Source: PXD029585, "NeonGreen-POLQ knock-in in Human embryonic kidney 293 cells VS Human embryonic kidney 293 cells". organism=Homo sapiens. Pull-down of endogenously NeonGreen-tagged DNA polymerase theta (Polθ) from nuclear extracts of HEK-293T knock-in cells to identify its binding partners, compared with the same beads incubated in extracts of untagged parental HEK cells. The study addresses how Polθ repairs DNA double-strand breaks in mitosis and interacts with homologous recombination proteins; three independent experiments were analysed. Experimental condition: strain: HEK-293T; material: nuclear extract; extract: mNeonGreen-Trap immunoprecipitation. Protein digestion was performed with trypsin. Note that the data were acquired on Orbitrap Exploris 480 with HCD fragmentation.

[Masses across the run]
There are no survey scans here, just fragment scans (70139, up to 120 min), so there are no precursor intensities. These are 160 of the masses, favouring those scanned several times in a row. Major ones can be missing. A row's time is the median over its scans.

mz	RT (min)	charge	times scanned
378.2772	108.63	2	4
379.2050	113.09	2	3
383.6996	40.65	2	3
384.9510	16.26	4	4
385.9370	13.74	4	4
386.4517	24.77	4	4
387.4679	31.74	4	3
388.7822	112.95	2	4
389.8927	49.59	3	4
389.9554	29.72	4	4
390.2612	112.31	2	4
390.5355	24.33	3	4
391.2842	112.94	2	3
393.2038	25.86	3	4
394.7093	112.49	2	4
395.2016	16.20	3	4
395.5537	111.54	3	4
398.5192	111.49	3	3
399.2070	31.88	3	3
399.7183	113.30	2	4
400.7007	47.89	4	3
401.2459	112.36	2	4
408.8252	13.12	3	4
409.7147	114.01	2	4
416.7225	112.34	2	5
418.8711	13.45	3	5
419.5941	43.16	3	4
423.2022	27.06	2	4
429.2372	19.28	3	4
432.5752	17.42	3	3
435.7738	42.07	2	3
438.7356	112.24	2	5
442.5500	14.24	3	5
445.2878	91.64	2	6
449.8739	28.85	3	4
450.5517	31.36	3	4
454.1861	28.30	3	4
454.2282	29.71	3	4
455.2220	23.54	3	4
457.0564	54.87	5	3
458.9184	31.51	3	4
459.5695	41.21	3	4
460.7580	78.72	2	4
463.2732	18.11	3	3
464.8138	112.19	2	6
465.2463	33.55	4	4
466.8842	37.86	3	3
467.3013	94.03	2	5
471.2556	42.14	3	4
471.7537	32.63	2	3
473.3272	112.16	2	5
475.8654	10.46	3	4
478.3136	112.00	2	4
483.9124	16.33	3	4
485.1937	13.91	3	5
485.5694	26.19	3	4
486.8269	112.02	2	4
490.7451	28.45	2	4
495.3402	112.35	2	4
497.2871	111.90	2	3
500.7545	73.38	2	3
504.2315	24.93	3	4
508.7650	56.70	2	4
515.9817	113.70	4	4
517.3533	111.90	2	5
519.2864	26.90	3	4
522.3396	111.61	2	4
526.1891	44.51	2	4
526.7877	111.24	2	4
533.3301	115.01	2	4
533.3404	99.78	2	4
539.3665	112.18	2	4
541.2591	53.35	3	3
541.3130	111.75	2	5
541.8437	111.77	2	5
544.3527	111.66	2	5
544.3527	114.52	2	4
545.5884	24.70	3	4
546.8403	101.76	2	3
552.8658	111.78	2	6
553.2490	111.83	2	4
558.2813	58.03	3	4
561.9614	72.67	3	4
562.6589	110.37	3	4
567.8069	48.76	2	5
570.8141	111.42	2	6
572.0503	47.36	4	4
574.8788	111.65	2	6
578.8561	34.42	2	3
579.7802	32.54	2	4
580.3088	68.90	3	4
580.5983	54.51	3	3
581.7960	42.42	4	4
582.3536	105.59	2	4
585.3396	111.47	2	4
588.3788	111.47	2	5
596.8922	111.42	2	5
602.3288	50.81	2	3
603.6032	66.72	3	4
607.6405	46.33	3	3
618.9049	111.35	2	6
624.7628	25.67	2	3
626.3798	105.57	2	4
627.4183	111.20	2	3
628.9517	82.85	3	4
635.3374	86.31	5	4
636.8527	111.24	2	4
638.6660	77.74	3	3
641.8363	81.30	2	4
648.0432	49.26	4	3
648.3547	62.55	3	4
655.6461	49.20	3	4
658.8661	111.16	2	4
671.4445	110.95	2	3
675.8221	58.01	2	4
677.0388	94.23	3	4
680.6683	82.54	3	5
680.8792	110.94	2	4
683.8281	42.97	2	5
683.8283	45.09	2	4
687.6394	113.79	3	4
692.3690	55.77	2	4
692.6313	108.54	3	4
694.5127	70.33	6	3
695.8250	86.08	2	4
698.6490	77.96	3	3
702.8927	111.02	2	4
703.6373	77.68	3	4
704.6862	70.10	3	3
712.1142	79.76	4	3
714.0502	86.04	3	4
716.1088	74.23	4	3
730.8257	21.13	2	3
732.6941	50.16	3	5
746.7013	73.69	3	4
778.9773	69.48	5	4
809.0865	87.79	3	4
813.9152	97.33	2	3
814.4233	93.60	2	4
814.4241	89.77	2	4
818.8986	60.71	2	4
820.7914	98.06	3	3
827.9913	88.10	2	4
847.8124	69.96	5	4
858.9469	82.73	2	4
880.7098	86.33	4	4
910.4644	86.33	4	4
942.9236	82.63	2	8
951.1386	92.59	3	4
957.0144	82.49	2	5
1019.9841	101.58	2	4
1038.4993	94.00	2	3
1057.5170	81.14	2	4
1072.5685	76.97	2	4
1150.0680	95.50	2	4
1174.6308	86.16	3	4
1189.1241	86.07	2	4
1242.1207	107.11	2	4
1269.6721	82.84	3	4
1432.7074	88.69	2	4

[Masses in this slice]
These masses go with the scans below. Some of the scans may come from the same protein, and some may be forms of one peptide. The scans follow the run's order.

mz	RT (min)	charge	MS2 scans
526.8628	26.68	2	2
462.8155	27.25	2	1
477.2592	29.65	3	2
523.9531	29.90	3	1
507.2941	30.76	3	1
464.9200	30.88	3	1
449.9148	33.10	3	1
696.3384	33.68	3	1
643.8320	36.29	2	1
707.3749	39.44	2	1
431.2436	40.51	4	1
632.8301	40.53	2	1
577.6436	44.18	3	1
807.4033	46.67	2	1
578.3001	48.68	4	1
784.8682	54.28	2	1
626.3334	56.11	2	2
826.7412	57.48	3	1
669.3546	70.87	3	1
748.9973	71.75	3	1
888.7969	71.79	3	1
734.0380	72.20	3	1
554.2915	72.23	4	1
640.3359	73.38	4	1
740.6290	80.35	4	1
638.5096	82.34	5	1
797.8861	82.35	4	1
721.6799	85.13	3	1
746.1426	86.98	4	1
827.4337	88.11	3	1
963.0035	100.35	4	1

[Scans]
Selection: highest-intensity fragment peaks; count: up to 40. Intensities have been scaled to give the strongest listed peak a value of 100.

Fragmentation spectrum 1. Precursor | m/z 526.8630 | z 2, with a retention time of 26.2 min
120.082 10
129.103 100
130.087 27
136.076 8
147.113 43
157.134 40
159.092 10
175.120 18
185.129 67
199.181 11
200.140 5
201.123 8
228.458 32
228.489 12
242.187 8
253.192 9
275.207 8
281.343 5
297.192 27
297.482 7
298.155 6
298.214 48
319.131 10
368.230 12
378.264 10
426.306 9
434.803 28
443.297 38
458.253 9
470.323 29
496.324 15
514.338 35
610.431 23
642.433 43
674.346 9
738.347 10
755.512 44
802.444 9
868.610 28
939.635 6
Ions assigned:
147.113  y1+ +K
275.207  y2+ +K
443.297  y4+ +PA
514.338  y5+ +A
642.433  y6+ +K
755.512  y7+ +L
378.264  y7++
868.610  y8+ +L
434.803  y8++
939.635  y9+ +A
470.323  y9++
185.129  b2+ +LA
298.214  b3+ +L
610.431  b6+ +LKA
129.103  y1-H2O+
130.087  y1-NH3+
157.134  a2+
200.140  internal KA
242.187  internal LK
297.192  internal KAP
368.230  internal KAPA
426.306  internal ALLK
Candidates, best first:
1) LALLKAPAKK 0.99

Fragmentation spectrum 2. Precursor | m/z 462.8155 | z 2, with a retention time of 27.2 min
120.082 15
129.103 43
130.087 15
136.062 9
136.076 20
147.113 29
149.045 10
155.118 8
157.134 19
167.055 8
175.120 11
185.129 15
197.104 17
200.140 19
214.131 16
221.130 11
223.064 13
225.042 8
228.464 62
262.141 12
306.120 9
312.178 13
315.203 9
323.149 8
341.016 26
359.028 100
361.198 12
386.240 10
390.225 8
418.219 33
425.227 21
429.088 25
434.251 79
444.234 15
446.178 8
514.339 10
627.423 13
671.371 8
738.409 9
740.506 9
Compared with scan 1, this peptide measures about 128.10 Da lighter. The peaks in common include scan 1's b2+ and y1+. Shifted by that mass: scan 1's y4+ to 315.203 (y3+ here), y5+ to 386.240 (y4+ here), y6+ to 514.339 (y5+ here), y7+ to 627.423 (y6+ here), y8+ to 740.506 (y7+ here).
Ions assigned:
147.113  y1+ +K
315.203  y3+ +PA
386.240  y4+ +A
514.339  y5+ +K
627.423  y6+ +L
740.506  y7+ +L
185.129  b2+ +LA
129.103  y1-H2O+
130.087  y1-NH3+
200.140  y2-H2O+
157.134  a2+
Candidates, best first:
1) LALLKAPAK 0.99

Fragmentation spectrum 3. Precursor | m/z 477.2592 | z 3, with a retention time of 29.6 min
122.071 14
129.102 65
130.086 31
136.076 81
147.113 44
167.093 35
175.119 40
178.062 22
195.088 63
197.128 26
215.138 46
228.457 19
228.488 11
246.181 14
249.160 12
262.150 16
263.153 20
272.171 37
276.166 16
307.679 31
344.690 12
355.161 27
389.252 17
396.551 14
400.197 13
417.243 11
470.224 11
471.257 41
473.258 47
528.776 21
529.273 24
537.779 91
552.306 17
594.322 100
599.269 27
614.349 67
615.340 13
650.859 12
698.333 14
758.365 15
Ions assigned:
175.119  y1+ +R
417.243  y3+ +LE
344.690  y5++ +RD
473.258  y7++ +KE
537.779  y8++ +E
594.322  y9++ +I
396.551  y9+++
650.859  y10++ +L
528.776  y8-H2O++
215.138  a2+
471.257  prec-H2O+++
529.273  internal KERD
Candidates, best first:
1) ELIEKERDLER 0.99

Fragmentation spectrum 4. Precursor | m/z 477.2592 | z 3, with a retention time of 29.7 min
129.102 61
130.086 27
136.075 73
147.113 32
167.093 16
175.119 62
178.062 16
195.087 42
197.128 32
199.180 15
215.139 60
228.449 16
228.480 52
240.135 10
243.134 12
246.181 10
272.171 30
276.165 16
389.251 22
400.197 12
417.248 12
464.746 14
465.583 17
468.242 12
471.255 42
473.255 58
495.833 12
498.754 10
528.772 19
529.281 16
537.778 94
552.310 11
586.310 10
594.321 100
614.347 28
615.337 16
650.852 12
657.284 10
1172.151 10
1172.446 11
Same precursor as scan 3 and at about the same time. Recurring here: scan 3's y1+, y3+, y7++, y8++, y9++ and y10++.
Ions assigned:
175.119  y1+ +R
417.248  y3+ +LE
473.255  y7++
537.778  y8++ +E
594.321  y9++ +I
650.852  y10++ +L
243.134  b2+ +EL
464.746  y7-NH3++
528.772  y8-H2O++
498.754  b8-NH3++
215.139  a2+
471.255  prec-H2O+++
Candidates, best first:
1) ELIEKERDLER 0.99

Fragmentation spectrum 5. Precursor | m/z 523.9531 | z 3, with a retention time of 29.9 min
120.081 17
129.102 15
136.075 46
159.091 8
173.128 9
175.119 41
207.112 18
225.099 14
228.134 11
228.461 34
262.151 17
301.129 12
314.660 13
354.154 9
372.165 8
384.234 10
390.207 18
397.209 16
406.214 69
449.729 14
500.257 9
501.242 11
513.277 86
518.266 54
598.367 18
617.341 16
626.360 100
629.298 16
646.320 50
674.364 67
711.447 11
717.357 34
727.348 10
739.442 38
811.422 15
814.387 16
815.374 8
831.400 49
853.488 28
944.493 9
Ions assigned:
175.119  y1+ +R
262.151  y2+ +S
390.207  y3+ +Q
518.266  y4+ +Q
646.320  y5+ +Q
717.357  y6+ +A
831.400  y7+ +N
944.493  y8+ +L
384.234  b3+ +RQV
513.277  b4+ +E
626.360  b5+ +I
739.442  b6+ +L
853.488  b7+ +N
500.257  y4-H2O+
501.242  y4-NH3+
629.298  y5-NH3+
314.660  y5-H2O++
814.387  y7-NH3+
598.367  a5+
711.447  a6+
228.134  internal QV
Candidates, best first:
1) RQVEILNAQQQSR 0.99

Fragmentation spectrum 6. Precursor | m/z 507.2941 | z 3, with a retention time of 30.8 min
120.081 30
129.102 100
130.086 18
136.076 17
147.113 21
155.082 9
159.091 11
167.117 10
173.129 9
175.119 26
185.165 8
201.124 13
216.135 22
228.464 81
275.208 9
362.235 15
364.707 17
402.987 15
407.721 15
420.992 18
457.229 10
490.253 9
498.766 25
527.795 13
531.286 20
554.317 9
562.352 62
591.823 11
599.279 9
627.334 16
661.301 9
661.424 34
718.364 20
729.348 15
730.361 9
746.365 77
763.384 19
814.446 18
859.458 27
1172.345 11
Ions assigned:
147.113  y1+ +K
275.208  y2+ +K
362.235  y3+ +S
562.352  y5+ +SI
661.424  y6+ +V
216.135  b2+ +KS
746.365  b7+
859.458  b8+ +I
129.102  y1-H2O+
130.086  y1-NH3+
729.348  b7-NH3+
Candidates, best first:
1) KSITNSDIVSISKK 0.99

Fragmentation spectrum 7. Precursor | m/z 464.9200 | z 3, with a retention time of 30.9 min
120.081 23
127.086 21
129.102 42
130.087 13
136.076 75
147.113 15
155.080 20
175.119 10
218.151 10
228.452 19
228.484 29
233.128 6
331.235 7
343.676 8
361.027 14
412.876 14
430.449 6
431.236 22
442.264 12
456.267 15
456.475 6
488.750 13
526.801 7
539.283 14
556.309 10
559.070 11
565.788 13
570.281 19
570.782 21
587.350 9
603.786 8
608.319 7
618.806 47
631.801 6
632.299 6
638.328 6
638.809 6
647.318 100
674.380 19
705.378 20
Ions assigned:
147.113  y1+ +K
218.151  y2+ +A
331.235  y3+ +L
587.350  y5+ +QQ
674.380  y6+ +S
442.264  b4+
556.309  b5+ +N
129.102  y1-H2O+
130.087  y1-NH3+
539.283  b5-NH3+
136.076  imm. Y
Candidates, best first:
1) KEAINYSQQLAK 0.99

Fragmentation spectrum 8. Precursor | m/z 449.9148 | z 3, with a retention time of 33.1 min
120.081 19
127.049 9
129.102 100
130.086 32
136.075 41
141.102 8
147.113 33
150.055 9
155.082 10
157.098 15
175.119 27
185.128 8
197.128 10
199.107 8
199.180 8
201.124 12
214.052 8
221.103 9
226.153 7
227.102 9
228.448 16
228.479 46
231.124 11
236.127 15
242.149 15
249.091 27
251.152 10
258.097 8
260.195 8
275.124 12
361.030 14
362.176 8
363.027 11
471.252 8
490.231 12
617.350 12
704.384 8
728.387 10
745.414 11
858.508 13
Ions assigned:
147.113  y1+ +K
260.195  y2+ +L
617.350  y5+ +NDK
745.414  y6+ +Q
858.508  y7+ +L
249.091  b2+ +TM(ox)
362.176  b3+ +I
490.231  b4+ +Q
129.102  y1-H2O+
130.086  y1-NH3+
728.387  y6-NH3+
471.252  internal NDKL
Candidates, best first:
1) TM(ox)IQLQNDKLK 0.99

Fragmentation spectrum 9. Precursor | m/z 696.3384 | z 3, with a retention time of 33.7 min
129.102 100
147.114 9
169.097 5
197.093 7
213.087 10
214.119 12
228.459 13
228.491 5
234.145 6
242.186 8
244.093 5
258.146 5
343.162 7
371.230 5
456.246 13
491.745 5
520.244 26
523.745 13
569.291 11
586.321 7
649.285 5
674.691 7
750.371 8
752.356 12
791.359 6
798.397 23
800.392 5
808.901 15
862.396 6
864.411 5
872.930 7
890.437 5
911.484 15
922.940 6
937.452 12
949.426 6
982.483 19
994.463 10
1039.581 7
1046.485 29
Ions assigned:
147.114  y1+ +K
234.145  y2+ +S
791.359  y7+
752.356  y13++
808.901  y14++ +L
872.930  y15++ +Q
937.452  y16++ +E
994.463  y17++ +N
214.119  b2+ +VN
343.162  b3+ +E
129.102  y1-H2O+
800.392  y14-NH3++
864.411  y15-NH3++
197.093  b2-NH3+
Candidates, best first:
1) VNEQLALRNEEAENENSK 0.90
Likely also present: KLETNPDIKPSNVEPM(ox)EK [z=3] - b2+ 242.186, b3+ 371.230, y4+ 520.244, b5+ 586.321, y5+ 649.285, b7+ 798.397, y7+ 862.396, b8+ 911.484, y8+ 949.426, b9+ 1039.581, y9+ 1046.485

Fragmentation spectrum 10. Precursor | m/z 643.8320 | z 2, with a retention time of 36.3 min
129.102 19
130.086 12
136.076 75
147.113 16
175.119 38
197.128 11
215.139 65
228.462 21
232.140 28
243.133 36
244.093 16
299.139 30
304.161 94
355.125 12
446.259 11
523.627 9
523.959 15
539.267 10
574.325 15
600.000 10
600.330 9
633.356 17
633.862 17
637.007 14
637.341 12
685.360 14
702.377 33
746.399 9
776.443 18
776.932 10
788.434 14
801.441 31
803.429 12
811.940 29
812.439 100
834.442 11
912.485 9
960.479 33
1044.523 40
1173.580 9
Ions assigned:
147.113  y1+ +K
446.259  y4+ +DAI
574.325  y5+ +Q
702.377  y6+ +Q
801.441  y7+ +V
1044.523  y9+ +DQ
1173.580  y10+ +E
243.133  b2+ +LE
129.102  y1-H2O+
130.086  y1-NH3+
685.360  y6-NH3+
912.485  y8-NH3+
215.139  a2+
Candidates, best first:
1) LEDQVQQDAIK 0.99

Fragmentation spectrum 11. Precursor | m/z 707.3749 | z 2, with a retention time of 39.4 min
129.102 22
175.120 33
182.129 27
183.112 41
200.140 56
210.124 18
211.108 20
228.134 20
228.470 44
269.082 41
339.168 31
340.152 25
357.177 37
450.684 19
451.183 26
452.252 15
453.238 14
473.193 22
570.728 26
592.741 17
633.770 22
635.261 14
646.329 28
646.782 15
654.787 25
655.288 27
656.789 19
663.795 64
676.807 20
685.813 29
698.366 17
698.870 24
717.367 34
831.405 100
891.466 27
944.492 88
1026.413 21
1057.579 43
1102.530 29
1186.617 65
Compared with scan 5, this peptide measures about 156.10 Da lighter. The peaks in common include that scan's y1+, y5+, y6+, y7+ and y8+. Shifted by that mass: scan 5's b3+ to 228.134 (b2+ here), b4+ to 357.177 (b3+ here).
Ions assigned:
175.120  y1+ +R
646.329  y5+
717.367  y6+ +A
831.405  y7+ +N
944.492  y8+ +L
1057.579  y9+ +I
1186.617  y10+ +E
228.134  b2+ +QV
357.177  b3+ +E
210.124  b2-H2O+
211.108  b2-NH3+
339.168  b3-H2O+
340.152  b3-NH3+
452.252  b4-H2O+
453.238  b4-NH3+
200.140  a2+
698.366  prec-H2O++
698.870  prec-NH3++
Candidates, best first:
1) QVEILNAQQQSR 0.99

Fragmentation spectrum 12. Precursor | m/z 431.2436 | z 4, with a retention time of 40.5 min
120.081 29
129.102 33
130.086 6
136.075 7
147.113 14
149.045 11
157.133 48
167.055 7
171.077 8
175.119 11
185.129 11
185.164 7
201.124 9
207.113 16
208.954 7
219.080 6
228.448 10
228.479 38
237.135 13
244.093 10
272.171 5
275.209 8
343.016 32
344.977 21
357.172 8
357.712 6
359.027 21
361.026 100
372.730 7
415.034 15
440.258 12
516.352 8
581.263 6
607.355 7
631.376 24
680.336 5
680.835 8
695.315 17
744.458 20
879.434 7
Ions assigned:
147.113  y1+ +K
275.209  y2+ +K
516.352  y4+ +QL
631.376  y5+ +D
744.458  y6+ +I
185.129  b2+ +AI
879.434  b8+
129.102  y1-H2O+
130.086  y1-NH3+
157.133  a2+
Candidates, best first:
1) AIVHQTDNVIDQLKK 0.99

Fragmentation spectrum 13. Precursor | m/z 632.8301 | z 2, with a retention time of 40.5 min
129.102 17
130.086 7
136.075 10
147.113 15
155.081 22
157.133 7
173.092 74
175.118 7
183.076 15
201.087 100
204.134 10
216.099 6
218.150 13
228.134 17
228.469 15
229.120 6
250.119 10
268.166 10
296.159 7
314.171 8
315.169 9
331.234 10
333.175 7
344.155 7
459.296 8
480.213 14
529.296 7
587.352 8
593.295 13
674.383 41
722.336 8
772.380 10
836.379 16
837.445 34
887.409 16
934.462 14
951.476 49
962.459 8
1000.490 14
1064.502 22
Against scan 7, this peptide measures about 128.09 Da lighter. Recurring here: scan 7's y1+, y2+, y3+, y5+ and y6+. Moved by the same mass: that scan's b4+ to 314.171 (b3+ here).
Ions assigned:
147.113  y1+ +K
218.150  y2+ +A
331.234  y3+ +L
459.296  y4+ +Q
587.352  y5+ +Q
674.383  y6+ +S
837.445  y7+ +Y
201.087  b2+ +EA
314.171  b3+ +I
129.102  y1-H2O+
130.086  y1-NH3+
934.462  y8-NH3+
183.076  b2-H2O+
296.159  b3-H2O+
173.092  a2+
216.099  internal SQ
228.134  internal IN
344.155  internal SQQ
136.075  imm. Y
Candidates, best first:
1) EAINYSQQLAK 0.99
Likely also present: AELDNELM(ox)EGK [z=2] - y2+ 204.134, y3+ 333.175, y4+ 480.213, y5+ 593.295, y6+ 722.336, y7+ 836.379

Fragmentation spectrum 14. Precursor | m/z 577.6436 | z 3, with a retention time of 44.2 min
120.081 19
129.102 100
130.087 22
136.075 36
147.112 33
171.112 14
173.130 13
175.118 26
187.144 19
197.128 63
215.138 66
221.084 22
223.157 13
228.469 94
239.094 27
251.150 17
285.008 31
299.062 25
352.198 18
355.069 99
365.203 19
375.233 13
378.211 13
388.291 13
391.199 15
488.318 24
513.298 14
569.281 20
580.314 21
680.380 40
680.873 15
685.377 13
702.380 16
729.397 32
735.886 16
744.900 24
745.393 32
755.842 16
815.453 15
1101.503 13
Ions assigned:
147.112  y1+ +K
388.291  y3+ +LK
580.314  y9++
680.380  y11++ +SL
744.900  y12++ +E
129.102  y1-H2O+
130.087  y1-NH3+
735.886  y12-H2O++
215.138  a2+
Candidates, best first:
1) EIESLEEERLDLKK 0.90

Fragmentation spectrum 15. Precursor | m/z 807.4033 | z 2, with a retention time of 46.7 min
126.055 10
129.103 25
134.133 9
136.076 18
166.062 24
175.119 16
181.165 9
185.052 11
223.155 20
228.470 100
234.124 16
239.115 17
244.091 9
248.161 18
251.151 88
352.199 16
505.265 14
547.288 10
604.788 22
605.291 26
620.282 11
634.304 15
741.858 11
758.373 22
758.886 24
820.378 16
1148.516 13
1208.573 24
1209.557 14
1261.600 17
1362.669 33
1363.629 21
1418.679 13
Ions assigned:
248.161  y2+ +TK
505.265  y4+ +QE
634.304  y5+ +E
820.378  y6+ +W
1148.516  y9+ +EQA
1261.600  y10+ +I
1362.669  y11+ +T
251.151  b2+ +LH
352.199  b3+ +T
129.103  y1-H2O+
741.858  y12-NH3++
223.155  a2+
Candidates, best first:
1) LHTIEQAWEQETK picked at isotope +1 0.99

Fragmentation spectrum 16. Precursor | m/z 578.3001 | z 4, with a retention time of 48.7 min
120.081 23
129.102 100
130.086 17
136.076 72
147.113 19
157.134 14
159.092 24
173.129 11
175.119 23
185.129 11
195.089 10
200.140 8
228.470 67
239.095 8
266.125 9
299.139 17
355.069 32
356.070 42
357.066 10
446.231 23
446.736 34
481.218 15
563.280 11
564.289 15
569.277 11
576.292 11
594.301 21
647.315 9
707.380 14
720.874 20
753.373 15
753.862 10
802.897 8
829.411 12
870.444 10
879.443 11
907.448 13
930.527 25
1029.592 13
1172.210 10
Ions assigned:
147.113  y1+ +K
563.280  y4+ +ETW
907.448  y7+ +SEK
720.874  y11++
266.125  b2+ +HQ
481.218  b4+ +QS
594.301  b5+ +L
707.380  b6+ +L
870.444  b7+ +Y
564.289  b9++ +KE
129.102  y1-H2O+
130.086  y1-NH3+
576.292  b5-H2O+
136.076  imm. Y
159.092  imm. W
Candidates, best first:
1) HQQSLLYKEYLSEKETWK 0.99

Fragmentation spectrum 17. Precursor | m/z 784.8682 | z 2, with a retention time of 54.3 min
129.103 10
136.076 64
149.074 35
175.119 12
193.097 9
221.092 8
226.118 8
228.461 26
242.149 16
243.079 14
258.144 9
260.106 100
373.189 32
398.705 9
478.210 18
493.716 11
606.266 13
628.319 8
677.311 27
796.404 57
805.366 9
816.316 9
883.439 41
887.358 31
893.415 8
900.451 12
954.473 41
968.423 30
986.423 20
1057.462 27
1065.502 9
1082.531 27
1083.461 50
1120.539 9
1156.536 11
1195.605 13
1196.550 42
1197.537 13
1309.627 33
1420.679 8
Ions assigned:
478.210  y4+
606.266  y5+ +Q
677.311  y6+ +A
805.366  y7+ +Q
968.423  y8+ +Y
1083.461  y9+ +D
1196.550  y10+ +L
1309.627  y11+ +L
260.106  b2+ +MQ
373.189  b3+ +L
129.103  y1-H2O+
258.144  y2-H2O+
1420.679  y12-NH3+
243.079  b2-NH3+
242.149  internal QL
136.076  imm. Y
Candidates, best first:
1) MQLLDYQAQSDEK 0.99

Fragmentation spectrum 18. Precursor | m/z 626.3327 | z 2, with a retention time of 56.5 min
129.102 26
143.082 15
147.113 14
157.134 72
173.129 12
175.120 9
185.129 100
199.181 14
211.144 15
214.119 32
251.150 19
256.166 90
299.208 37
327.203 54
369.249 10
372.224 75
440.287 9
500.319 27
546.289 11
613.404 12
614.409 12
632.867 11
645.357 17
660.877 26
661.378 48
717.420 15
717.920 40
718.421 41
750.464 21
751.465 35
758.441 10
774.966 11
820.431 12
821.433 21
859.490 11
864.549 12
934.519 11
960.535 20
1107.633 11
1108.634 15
Ions assigned:
175.120  y1+ +R
546.289  y4+ +ELE
645.357  y5+ +V
758.441  y6+ +L
859.490  y7+ +T
960.535  y8+ +T
Candidates, best first:
1) QYTTLVELER 0.90

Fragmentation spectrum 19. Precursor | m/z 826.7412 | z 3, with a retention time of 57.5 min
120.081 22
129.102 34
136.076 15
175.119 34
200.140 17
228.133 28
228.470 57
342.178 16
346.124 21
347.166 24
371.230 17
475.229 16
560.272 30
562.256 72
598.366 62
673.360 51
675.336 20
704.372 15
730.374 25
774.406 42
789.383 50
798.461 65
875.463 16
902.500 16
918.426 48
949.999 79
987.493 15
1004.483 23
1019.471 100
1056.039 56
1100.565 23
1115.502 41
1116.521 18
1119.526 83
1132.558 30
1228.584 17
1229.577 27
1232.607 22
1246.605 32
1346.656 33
Ions assigned:
175.119  y1+ +R
347.166  y3+ +GD
475.229  y4+ +Q
562.256  y5+ +S
675.336  y6+ +I
789.383  y7+ +N
918.426  y8+ +E
1019.471  y9+ +T
1132.558  y10+ +L
1246.605  y11+ +N
560.272  b6+
673.360  b7+ +L
774.406  b8+ +T
875.463  b9+ +T
1004.483  b10+ +E
1119.526  b11+ +D
1232.607  b12+ +L
1346.656  b13+ +N
730.374  b14++ +L
1228.584  y11-H2O+
1229.577  y11-NH3+
200.140  internal LN-CO
228.133  internal LN
346.124  internal TED
Candidates, best first:
1) RSATSGLTTEDLNLTENISQGDR 0.99

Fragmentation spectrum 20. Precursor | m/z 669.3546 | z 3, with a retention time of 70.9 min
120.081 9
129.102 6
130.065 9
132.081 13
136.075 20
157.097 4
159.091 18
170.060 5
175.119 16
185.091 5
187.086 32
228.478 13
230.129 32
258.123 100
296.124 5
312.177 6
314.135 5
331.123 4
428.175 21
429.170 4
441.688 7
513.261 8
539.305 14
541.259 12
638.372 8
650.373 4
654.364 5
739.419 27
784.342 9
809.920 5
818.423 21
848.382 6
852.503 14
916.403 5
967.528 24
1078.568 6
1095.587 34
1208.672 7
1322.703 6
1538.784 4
Ions assigned:
175.119  y1+ +R
312.177  y2+ +H
539.305  y4+ +NI
638.372  y5+ +V
739.419  y6+ +T
852.503  y7+ +I
967.528  y8+ +D
1095.587  y9+ +Q
1208.672  y10+ +I
1322.703  y11+ +N
1538.784  y13+ +SE
818.423  y14++ +P
258.123  b2+ +AW
1078.568  y9-NH3+
230.129  a2+
157.097  internal PS-CO
185.091  internal PS
296.124  internal PSE-H2O
314.135  internal PSE
331.123  internal SEN
428.175  internal PSEN
541.259  internal PSENI
159.091  imm. W
Candidates, best first:
1) AWIPSENIQDITVNIHR 0.98

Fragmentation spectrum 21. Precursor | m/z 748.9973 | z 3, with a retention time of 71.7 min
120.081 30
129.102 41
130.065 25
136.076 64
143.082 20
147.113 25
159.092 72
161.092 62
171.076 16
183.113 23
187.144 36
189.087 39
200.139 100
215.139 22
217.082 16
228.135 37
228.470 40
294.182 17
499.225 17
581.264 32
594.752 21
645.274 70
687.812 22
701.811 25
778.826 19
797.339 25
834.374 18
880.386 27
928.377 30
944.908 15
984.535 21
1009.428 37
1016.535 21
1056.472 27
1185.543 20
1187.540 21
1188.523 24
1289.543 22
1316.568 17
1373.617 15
Ions assigned:
581.264  y4+
797.339  y6+ +TD
928.377  y7+ +M
1056.472  y8+ +K
1185.543  y9+ +E
1316.568  y10+ +M
880.386  y14++
944.908  y15++ +E
1009.428  y16++ +E
228.135  b2+ +NL
778.826  y12-NH3++
200.139  a2+
136.076  imm. Y
Candidates, best first:
1) NLEESVQEMEKMTDEYNR 0.99

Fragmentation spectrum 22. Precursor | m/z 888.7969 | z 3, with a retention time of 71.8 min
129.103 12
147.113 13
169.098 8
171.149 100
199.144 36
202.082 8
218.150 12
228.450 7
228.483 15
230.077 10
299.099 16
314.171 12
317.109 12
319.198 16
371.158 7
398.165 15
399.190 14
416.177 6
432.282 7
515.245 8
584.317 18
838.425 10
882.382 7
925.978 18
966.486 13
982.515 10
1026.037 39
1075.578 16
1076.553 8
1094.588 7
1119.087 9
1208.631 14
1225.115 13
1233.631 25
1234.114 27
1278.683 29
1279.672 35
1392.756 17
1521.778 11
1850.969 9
Ions assigned:
147.113  y1+ +K
218.150  y2+ +A
319.198  y3+ +T
432.282  y4+ +L
838.425  y7+ +YNE
966.486  y8+ +Q
1094.588  y9+ +K
1208.631  y10+ +N
1279.672  y11+ +A
1392.756  y12+ +L
1521.778  y13+ +E
1850.969  y16+ +SEL
925.978  y16++
982.515  y17++ +L
1026.037  y18++ +S
1075.578  y19++ +V
1119.087  y20++ +S
1233.631  y22++ +DN
199.144  b2+ +VV
314.171  b3+ +D
515.245  b5+ +NS
129.103  y1-H2O+
1225.115  y22-NH3++
171.149  a2+
202.082  internal NS
230.077  internal DN
299.099  internal DNS-H2O
317.109  internal DNS
416.177  internal VDNS
Candidates, best first:
1) VVDNSVSLSELELANKQYNELTAK 0.99

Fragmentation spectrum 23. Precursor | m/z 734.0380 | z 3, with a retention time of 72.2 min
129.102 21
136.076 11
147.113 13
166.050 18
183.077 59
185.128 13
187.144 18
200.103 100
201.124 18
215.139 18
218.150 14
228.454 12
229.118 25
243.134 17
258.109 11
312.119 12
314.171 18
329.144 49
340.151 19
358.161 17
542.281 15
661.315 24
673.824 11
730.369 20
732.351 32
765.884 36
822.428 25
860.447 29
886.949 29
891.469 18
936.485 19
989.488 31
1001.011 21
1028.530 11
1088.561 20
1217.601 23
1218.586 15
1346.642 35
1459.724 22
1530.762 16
Ions assigned:
147.113  y1+ +K
218.150  y2+ +A
661.315  y6+
732.351  y7+ +A
860.447  y8+ +K
989.488  y9+ +E
1088.561  y10+ +V
1217.601  y11+ +E
1346.642  y12+ +E
673.824  y12++
1459.724  y13+ +L
730.369  y13++
1530.762  y14+ +A
765.884  y14++
822.428  y15++ +L
886.949  y16++ +E
936.485  y17++ +V
1001.011  y18++ +E
200.103  b2+ +AQ
329.144  b3+ +E
129.102  y1-H2O+
201.124  y2-NH3+
358.161  y7-NH3++
183.077  b2-NH3+
312.119  b3-NH3+
185.128  internal LA
215.139  internal EL-CO
229.118  internal EV
243.134  internal EL
258.109  internal QE
314.171  internal ELA
Candidates, best first:
1) AQEVELALEEVEKAGEEQAK 0.99

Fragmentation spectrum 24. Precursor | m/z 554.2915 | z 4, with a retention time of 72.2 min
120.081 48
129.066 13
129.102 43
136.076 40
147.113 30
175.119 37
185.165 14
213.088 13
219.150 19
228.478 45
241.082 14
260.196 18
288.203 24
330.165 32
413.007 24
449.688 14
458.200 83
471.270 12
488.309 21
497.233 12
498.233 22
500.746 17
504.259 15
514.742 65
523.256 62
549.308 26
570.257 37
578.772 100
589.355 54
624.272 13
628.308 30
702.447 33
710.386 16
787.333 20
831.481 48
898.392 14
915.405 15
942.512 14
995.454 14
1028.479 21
Ions assigned:
147.113  y1+ +K
260.196  y2+ +L
488.309  y4+ +DL
589.355  y5+ +T
702.447  y6+ +L
831.481  y7+ +E
624.272  b5+
787.333  b6+ +Y
915.405  b7+ +Q
458.200  b7++
1028.479  b8+ +L
514.742  b8++
578.772  b9++ +Q
628.308  b10++ +V
129.102  y1-H2O+
942.512  y8-NH3+
471.270  y8-H2O++
449.688  b7-NH3++
570.257  b9-NH3++
330.165  internal LTD
136.076  imm. Y
Candidates, best first:
1) KENDHYQLQVQELTDLLK 0.99

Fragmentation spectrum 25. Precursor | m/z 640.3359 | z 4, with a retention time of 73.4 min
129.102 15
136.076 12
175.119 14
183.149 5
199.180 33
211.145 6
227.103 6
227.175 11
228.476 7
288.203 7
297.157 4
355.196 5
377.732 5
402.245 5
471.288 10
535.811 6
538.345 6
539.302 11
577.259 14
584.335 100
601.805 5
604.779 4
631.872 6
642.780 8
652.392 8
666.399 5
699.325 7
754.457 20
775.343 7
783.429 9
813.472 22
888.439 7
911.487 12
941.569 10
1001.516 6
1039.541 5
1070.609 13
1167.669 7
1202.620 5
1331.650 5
Ions assigned:
175.119  y1+ +R
288.203  y2+ +L
402.245  y3+ +N
539.302  y4+ +H
652.392  y5+ +L
783.429  y6+ +M
911.487  y7+ +Q
1039.541  y8+ +Q
1202.620  y9+ +Y
601.805  y9++
1331.650  y10+ +E
227.175  b2+ +LI
1001.516  b9+
199.180  a2+
136.076  imm. Y
Candidates, best first:
1) LILSSKDDEIIEYQQMLHNLR 0.99

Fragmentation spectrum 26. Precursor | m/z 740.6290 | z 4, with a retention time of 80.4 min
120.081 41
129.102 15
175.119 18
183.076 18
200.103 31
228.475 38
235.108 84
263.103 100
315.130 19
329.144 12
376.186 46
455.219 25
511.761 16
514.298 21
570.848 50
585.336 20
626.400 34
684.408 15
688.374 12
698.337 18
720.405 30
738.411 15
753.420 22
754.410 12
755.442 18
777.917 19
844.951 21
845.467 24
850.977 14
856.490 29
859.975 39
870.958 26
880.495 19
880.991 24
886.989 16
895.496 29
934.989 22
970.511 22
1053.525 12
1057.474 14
Against scan 23, the neutral mass is about 759.39 Da heavier. Shared peaks include scan 23's b2+ and b3+. Moved by the same mass, divided by the ion's charge: scan 23's y12++ to 1053.525 (y18++ here).
Ions assigned:
1053.525  y18++
200.103  b2+ +AQ
329.144  b3+ +E
129.102  y1-H2O+
183.076  b2-NH3+
120.081  imm. F
Candidates, best first:
1) AQEVELALEEVEKAGEEQAKFENQLK 0.60

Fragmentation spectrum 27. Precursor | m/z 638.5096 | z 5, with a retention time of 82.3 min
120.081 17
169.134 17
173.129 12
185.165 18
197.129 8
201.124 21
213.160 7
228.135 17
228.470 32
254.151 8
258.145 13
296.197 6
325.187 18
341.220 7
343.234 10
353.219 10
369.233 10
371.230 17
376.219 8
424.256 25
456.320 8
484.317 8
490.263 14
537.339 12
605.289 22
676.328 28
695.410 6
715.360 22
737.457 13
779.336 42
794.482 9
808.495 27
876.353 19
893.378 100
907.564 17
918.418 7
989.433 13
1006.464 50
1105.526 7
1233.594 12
Ions assigned:
918.418  y14++
213.160  b2+ +IV
341.220  b3+ +Q
258.145  y2-H2O+
185.165  a2+
120.081  imm. F
Candidates, best first:
1) IVQAGDKDLDGQLDFEEFVHYLQDHEK 0.60
Likely also present: ISLGLPVGAVINCADNTGAK [z=3] - b2+ 201.124, b4+ 371.230, y4+ 376.219, b5+ 484.317, y5+ 490.263, y6+ 605.289, y7+ 676.328, b8+ 737.457, y8+ 779.336, b9+ 808.495, y9+ 893.378, b10+ 907.564, y10+ 1006.464, y11+ 1105.526, y13+ 1233.594

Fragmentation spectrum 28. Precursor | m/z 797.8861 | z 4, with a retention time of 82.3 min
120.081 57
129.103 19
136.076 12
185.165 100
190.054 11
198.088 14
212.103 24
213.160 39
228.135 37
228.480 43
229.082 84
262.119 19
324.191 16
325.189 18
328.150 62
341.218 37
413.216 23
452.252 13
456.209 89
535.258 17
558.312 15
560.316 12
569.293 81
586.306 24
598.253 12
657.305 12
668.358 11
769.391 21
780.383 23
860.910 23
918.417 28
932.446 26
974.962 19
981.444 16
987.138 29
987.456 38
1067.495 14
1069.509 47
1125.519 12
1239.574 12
Ions assigned:
413.216  y3+ +HEK
769.391  y6+ +LQD
932.446  y7+ +Y
1069.509  y8+ +H
535.258  y8++
860.910  y13++
918.417  y14++ +D
974.962  y15++ +L
1067.495  y17++ +GQ
213.160  b2+ +IV
341.218  b3+ +Q
129.103  y1-H2O+
324.191  b3-NH3+
452.252  b5-NH3+
668.358  b13-H2O++
185.165  a2+
228.135  internal VQ
120.081  imm. F
136.076  imm. Y
Candidates, best first:
1) IVQAGDKDLDGQLDFEEFVHYLQDHEK 0.90

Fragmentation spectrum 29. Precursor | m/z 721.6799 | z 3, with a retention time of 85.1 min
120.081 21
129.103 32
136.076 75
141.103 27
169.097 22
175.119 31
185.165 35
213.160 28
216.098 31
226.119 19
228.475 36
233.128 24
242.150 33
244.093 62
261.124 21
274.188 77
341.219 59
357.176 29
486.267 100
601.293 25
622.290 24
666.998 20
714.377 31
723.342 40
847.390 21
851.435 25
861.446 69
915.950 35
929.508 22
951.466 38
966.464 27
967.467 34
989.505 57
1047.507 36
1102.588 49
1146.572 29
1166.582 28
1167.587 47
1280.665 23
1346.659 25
Ions assigned:
175.119  y1+ +R
847.390  y15++
244.093  b2+ +NE
357.176  b3+ +L
951.466  y17-H2O++
216.098  a2+
Candidates, best first:
1) NELLS(-h2o)M(ox)EAEVCEKIGCLQR 0.10
2) NELLSM(ox)EAE(-h2o)VCEKIGCLQR 0.10
3) NELLSM(ox)E(-h2o)AEVCEKIGCLQR 0.10
4) NELLSM(ox)EAEVCE(-h2o)KIGCLQR 0.10

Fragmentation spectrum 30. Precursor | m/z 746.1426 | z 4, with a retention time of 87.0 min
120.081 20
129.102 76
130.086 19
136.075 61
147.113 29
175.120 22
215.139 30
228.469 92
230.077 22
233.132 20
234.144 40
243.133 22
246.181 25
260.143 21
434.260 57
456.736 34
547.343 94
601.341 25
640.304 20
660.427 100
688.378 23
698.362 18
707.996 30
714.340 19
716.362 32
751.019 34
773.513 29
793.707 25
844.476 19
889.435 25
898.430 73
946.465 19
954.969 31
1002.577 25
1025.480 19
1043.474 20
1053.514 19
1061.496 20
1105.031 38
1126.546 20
Ions assigned:
147.113  y1+ +K
234.144  y2+ +S
434.260  y4+ +SL
547.343  y5+ +I
660.427  y6+ +L
773.513  y7+ +L
1002.577  y9+ +DN
243.133  b2+ +EI
601.341  b5+ +MKV
716.362  b6+ +D
1043.474  b9+ +PDD
898.430  b15++
954.969  b16++ +L
1105.031  b19++ +ADN
129.102  y1-H2O+
130.086  y1-NH3+
698.362  b6-H2O+
889.435  b15-H2O++
946.465  b16-NH3++
215.139  a2+
230.077  internal DN
260.143  internal MK
640.304  internal PRQEE
Candidates, best first:
1) EIMKVDPDDLPRQEELADNLLISLSK 0.99

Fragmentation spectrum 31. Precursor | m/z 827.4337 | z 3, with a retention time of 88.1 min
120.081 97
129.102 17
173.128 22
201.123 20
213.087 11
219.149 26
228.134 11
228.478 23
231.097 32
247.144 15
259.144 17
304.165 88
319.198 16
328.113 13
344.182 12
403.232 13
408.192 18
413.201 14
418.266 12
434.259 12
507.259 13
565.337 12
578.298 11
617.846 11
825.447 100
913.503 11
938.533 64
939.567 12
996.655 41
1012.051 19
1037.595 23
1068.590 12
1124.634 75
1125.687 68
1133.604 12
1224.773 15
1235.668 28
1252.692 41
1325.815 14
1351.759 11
Ions assigned:
434.259  y4+
913.503  y16++
1133.604  y20++
129.102  y1-H2O+
Candidates, best first:
1) VDPDDLPRQEELADNLLISLSK 0.60
2) VSQSTSSLVDTSVSATSRPRMRK 0.05

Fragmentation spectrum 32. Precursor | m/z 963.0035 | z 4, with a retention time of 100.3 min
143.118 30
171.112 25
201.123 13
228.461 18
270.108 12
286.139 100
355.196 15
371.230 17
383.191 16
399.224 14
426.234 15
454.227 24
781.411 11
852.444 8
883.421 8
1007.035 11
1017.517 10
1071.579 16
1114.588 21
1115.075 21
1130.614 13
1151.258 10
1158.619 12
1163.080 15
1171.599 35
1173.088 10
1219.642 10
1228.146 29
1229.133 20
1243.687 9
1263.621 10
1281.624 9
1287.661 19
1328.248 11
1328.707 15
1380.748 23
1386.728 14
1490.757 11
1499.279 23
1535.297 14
Ions assigned:
1017.517  y8+
1130.614  y9+ +L
1243.687  y10+ +L
1380.748  y11+ +H
1007.035  y16++
1114.588  y18++ +SQ
1171.599  y19++ +N
1228.146  y20++ +I
1499.279  y26++
171.112  b2+ +GI
286.139  b3+ +D
399.224  b4+ +L
781.411  b8+
852.444  b9+ +A
1281.624  b14+
1163.080  y19-NH3++
1219.642  y20-NH3++
1490.757  y26-NH3++
1263.621  b14-H2O+
143.118  a2+
371.230  a4+
201.123  internal SI
270.108  internal PDG
383.191  internal LPDG
454.227  internal PDGIA
Candidates, best first:
1) GIDLPDGIAPSSASIINSQNEYLIHLLQELENKEK 0.90

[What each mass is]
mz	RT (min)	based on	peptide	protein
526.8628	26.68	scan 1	LALLKAPAKK	C19orf53
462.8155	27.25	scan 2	LALLKAPAK	C19orf53
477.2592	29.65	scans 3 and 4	ELIEKERDLER	CEP290
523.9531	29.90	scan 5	RQVEILNAQQQSR	CEP290
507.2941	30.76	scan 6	KSITNSDIVSISKK	CEP290
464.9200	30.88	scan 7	KEAINYSQQLAK	CEP290
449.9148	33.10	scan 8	TM(ox)IQLQNDKLK	CEP290
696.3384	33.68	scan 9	VNEQLALRNEEAENENSK	CEP290
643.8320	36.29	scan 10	LEDQVQQDAIK	CEP290
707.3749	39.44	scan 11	QVEILNAQQQSR	CEP290
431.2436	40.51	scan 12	AIVHQTDNVIDQLKK	CEP290
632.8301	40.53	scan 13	EAINYSQQLAK	CEP290
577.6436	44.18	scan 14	EIESLEEERLDLKK	CEP290
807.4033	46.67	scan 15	LHTIEQAWEQETK picked at isotope +1	CEP290
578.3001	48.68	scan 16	HQQSLLYKEYLSEKETWK	CEP290
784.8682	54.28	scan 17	MQLLDYQAQSDEK	CEP290
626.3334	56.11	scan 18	QYTTLVELER	CEP290
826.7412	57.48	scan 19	RSATSGLTTEDLNLTENISQGDR	CEP290
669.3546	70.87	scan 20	AWIPSENIQDITVNIHR	ZMYND11
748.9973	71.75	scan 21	NLEESVQEMEKMTDEYNR	CEP290
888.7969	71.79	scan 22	VVDNSVSLSELELANKQYNELTAK	CEP290
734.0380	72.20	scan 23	AQEVELALEEVEKAGEEQAK	CEP290
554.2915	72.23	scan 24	KENDHYQLQVQELTDLLK	CEP290
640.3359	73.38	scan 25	LILSSKDDEIIEYQQMLHNLR	CEP290
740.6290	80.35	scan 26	AQEVELALEEVEKAGEEQAKFENQLK (uncertain)	CEP290, if the peptide is right
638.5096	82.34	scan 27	IVQAGDKDLDGQLDFEEFVHYLQDHEK (uncertain)	SLC25A25, if the peptide is right
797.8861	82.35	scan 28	IVQAGDKDLDGQLDFEEFVHYLQDHEK	SLC25A25
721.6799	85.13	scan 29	NELLS(-h2o)M(ox)EAEVCEKIGCLQR (only a guess)	CEP290, if the peptide is right
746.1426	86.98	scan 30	EIMKVDPDDLPRQEELADNLLISLSK	CEP290
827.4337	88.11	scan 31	VDPDDLPRQEELADNLLISLSK (uncertain)	CEP290, if the peptide is right
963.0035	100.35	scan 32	GIDLPDGIAPSSASIINSQNEYLIHLLQELENKEK	CEP290

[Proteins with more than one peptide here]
- Scans 1 and 2: 2 peptides of Leydig cell tumor 10 kDa protein homolog (C19orf53, Q9UNZ5). These scans cover residues 77-86 of its 99 residues.
- Scans 3, 4, 5, 6, 7, 8, 9, 10, 11, 12, 13, 14, 15, 16, 17, 18, 19, 21, 22, 23, 24, 25, 30 and 32: 23 peptides of Centrosomal protein of 290 kDa (CEP290, O15078). These scans cover residues 9-34, 63-82, 144-161, 242-259, 262-293, 315-335, 541-554, 566-588, 615-625, 724-735, 762-796, 817-834, 847-857, 899-908, 952-975, 1021-1033, 1045-1058, 1164-1176, 1185-1197 and 1289-1299 of its 2479 residues. Scans 26, 29 and 31 may belong here too.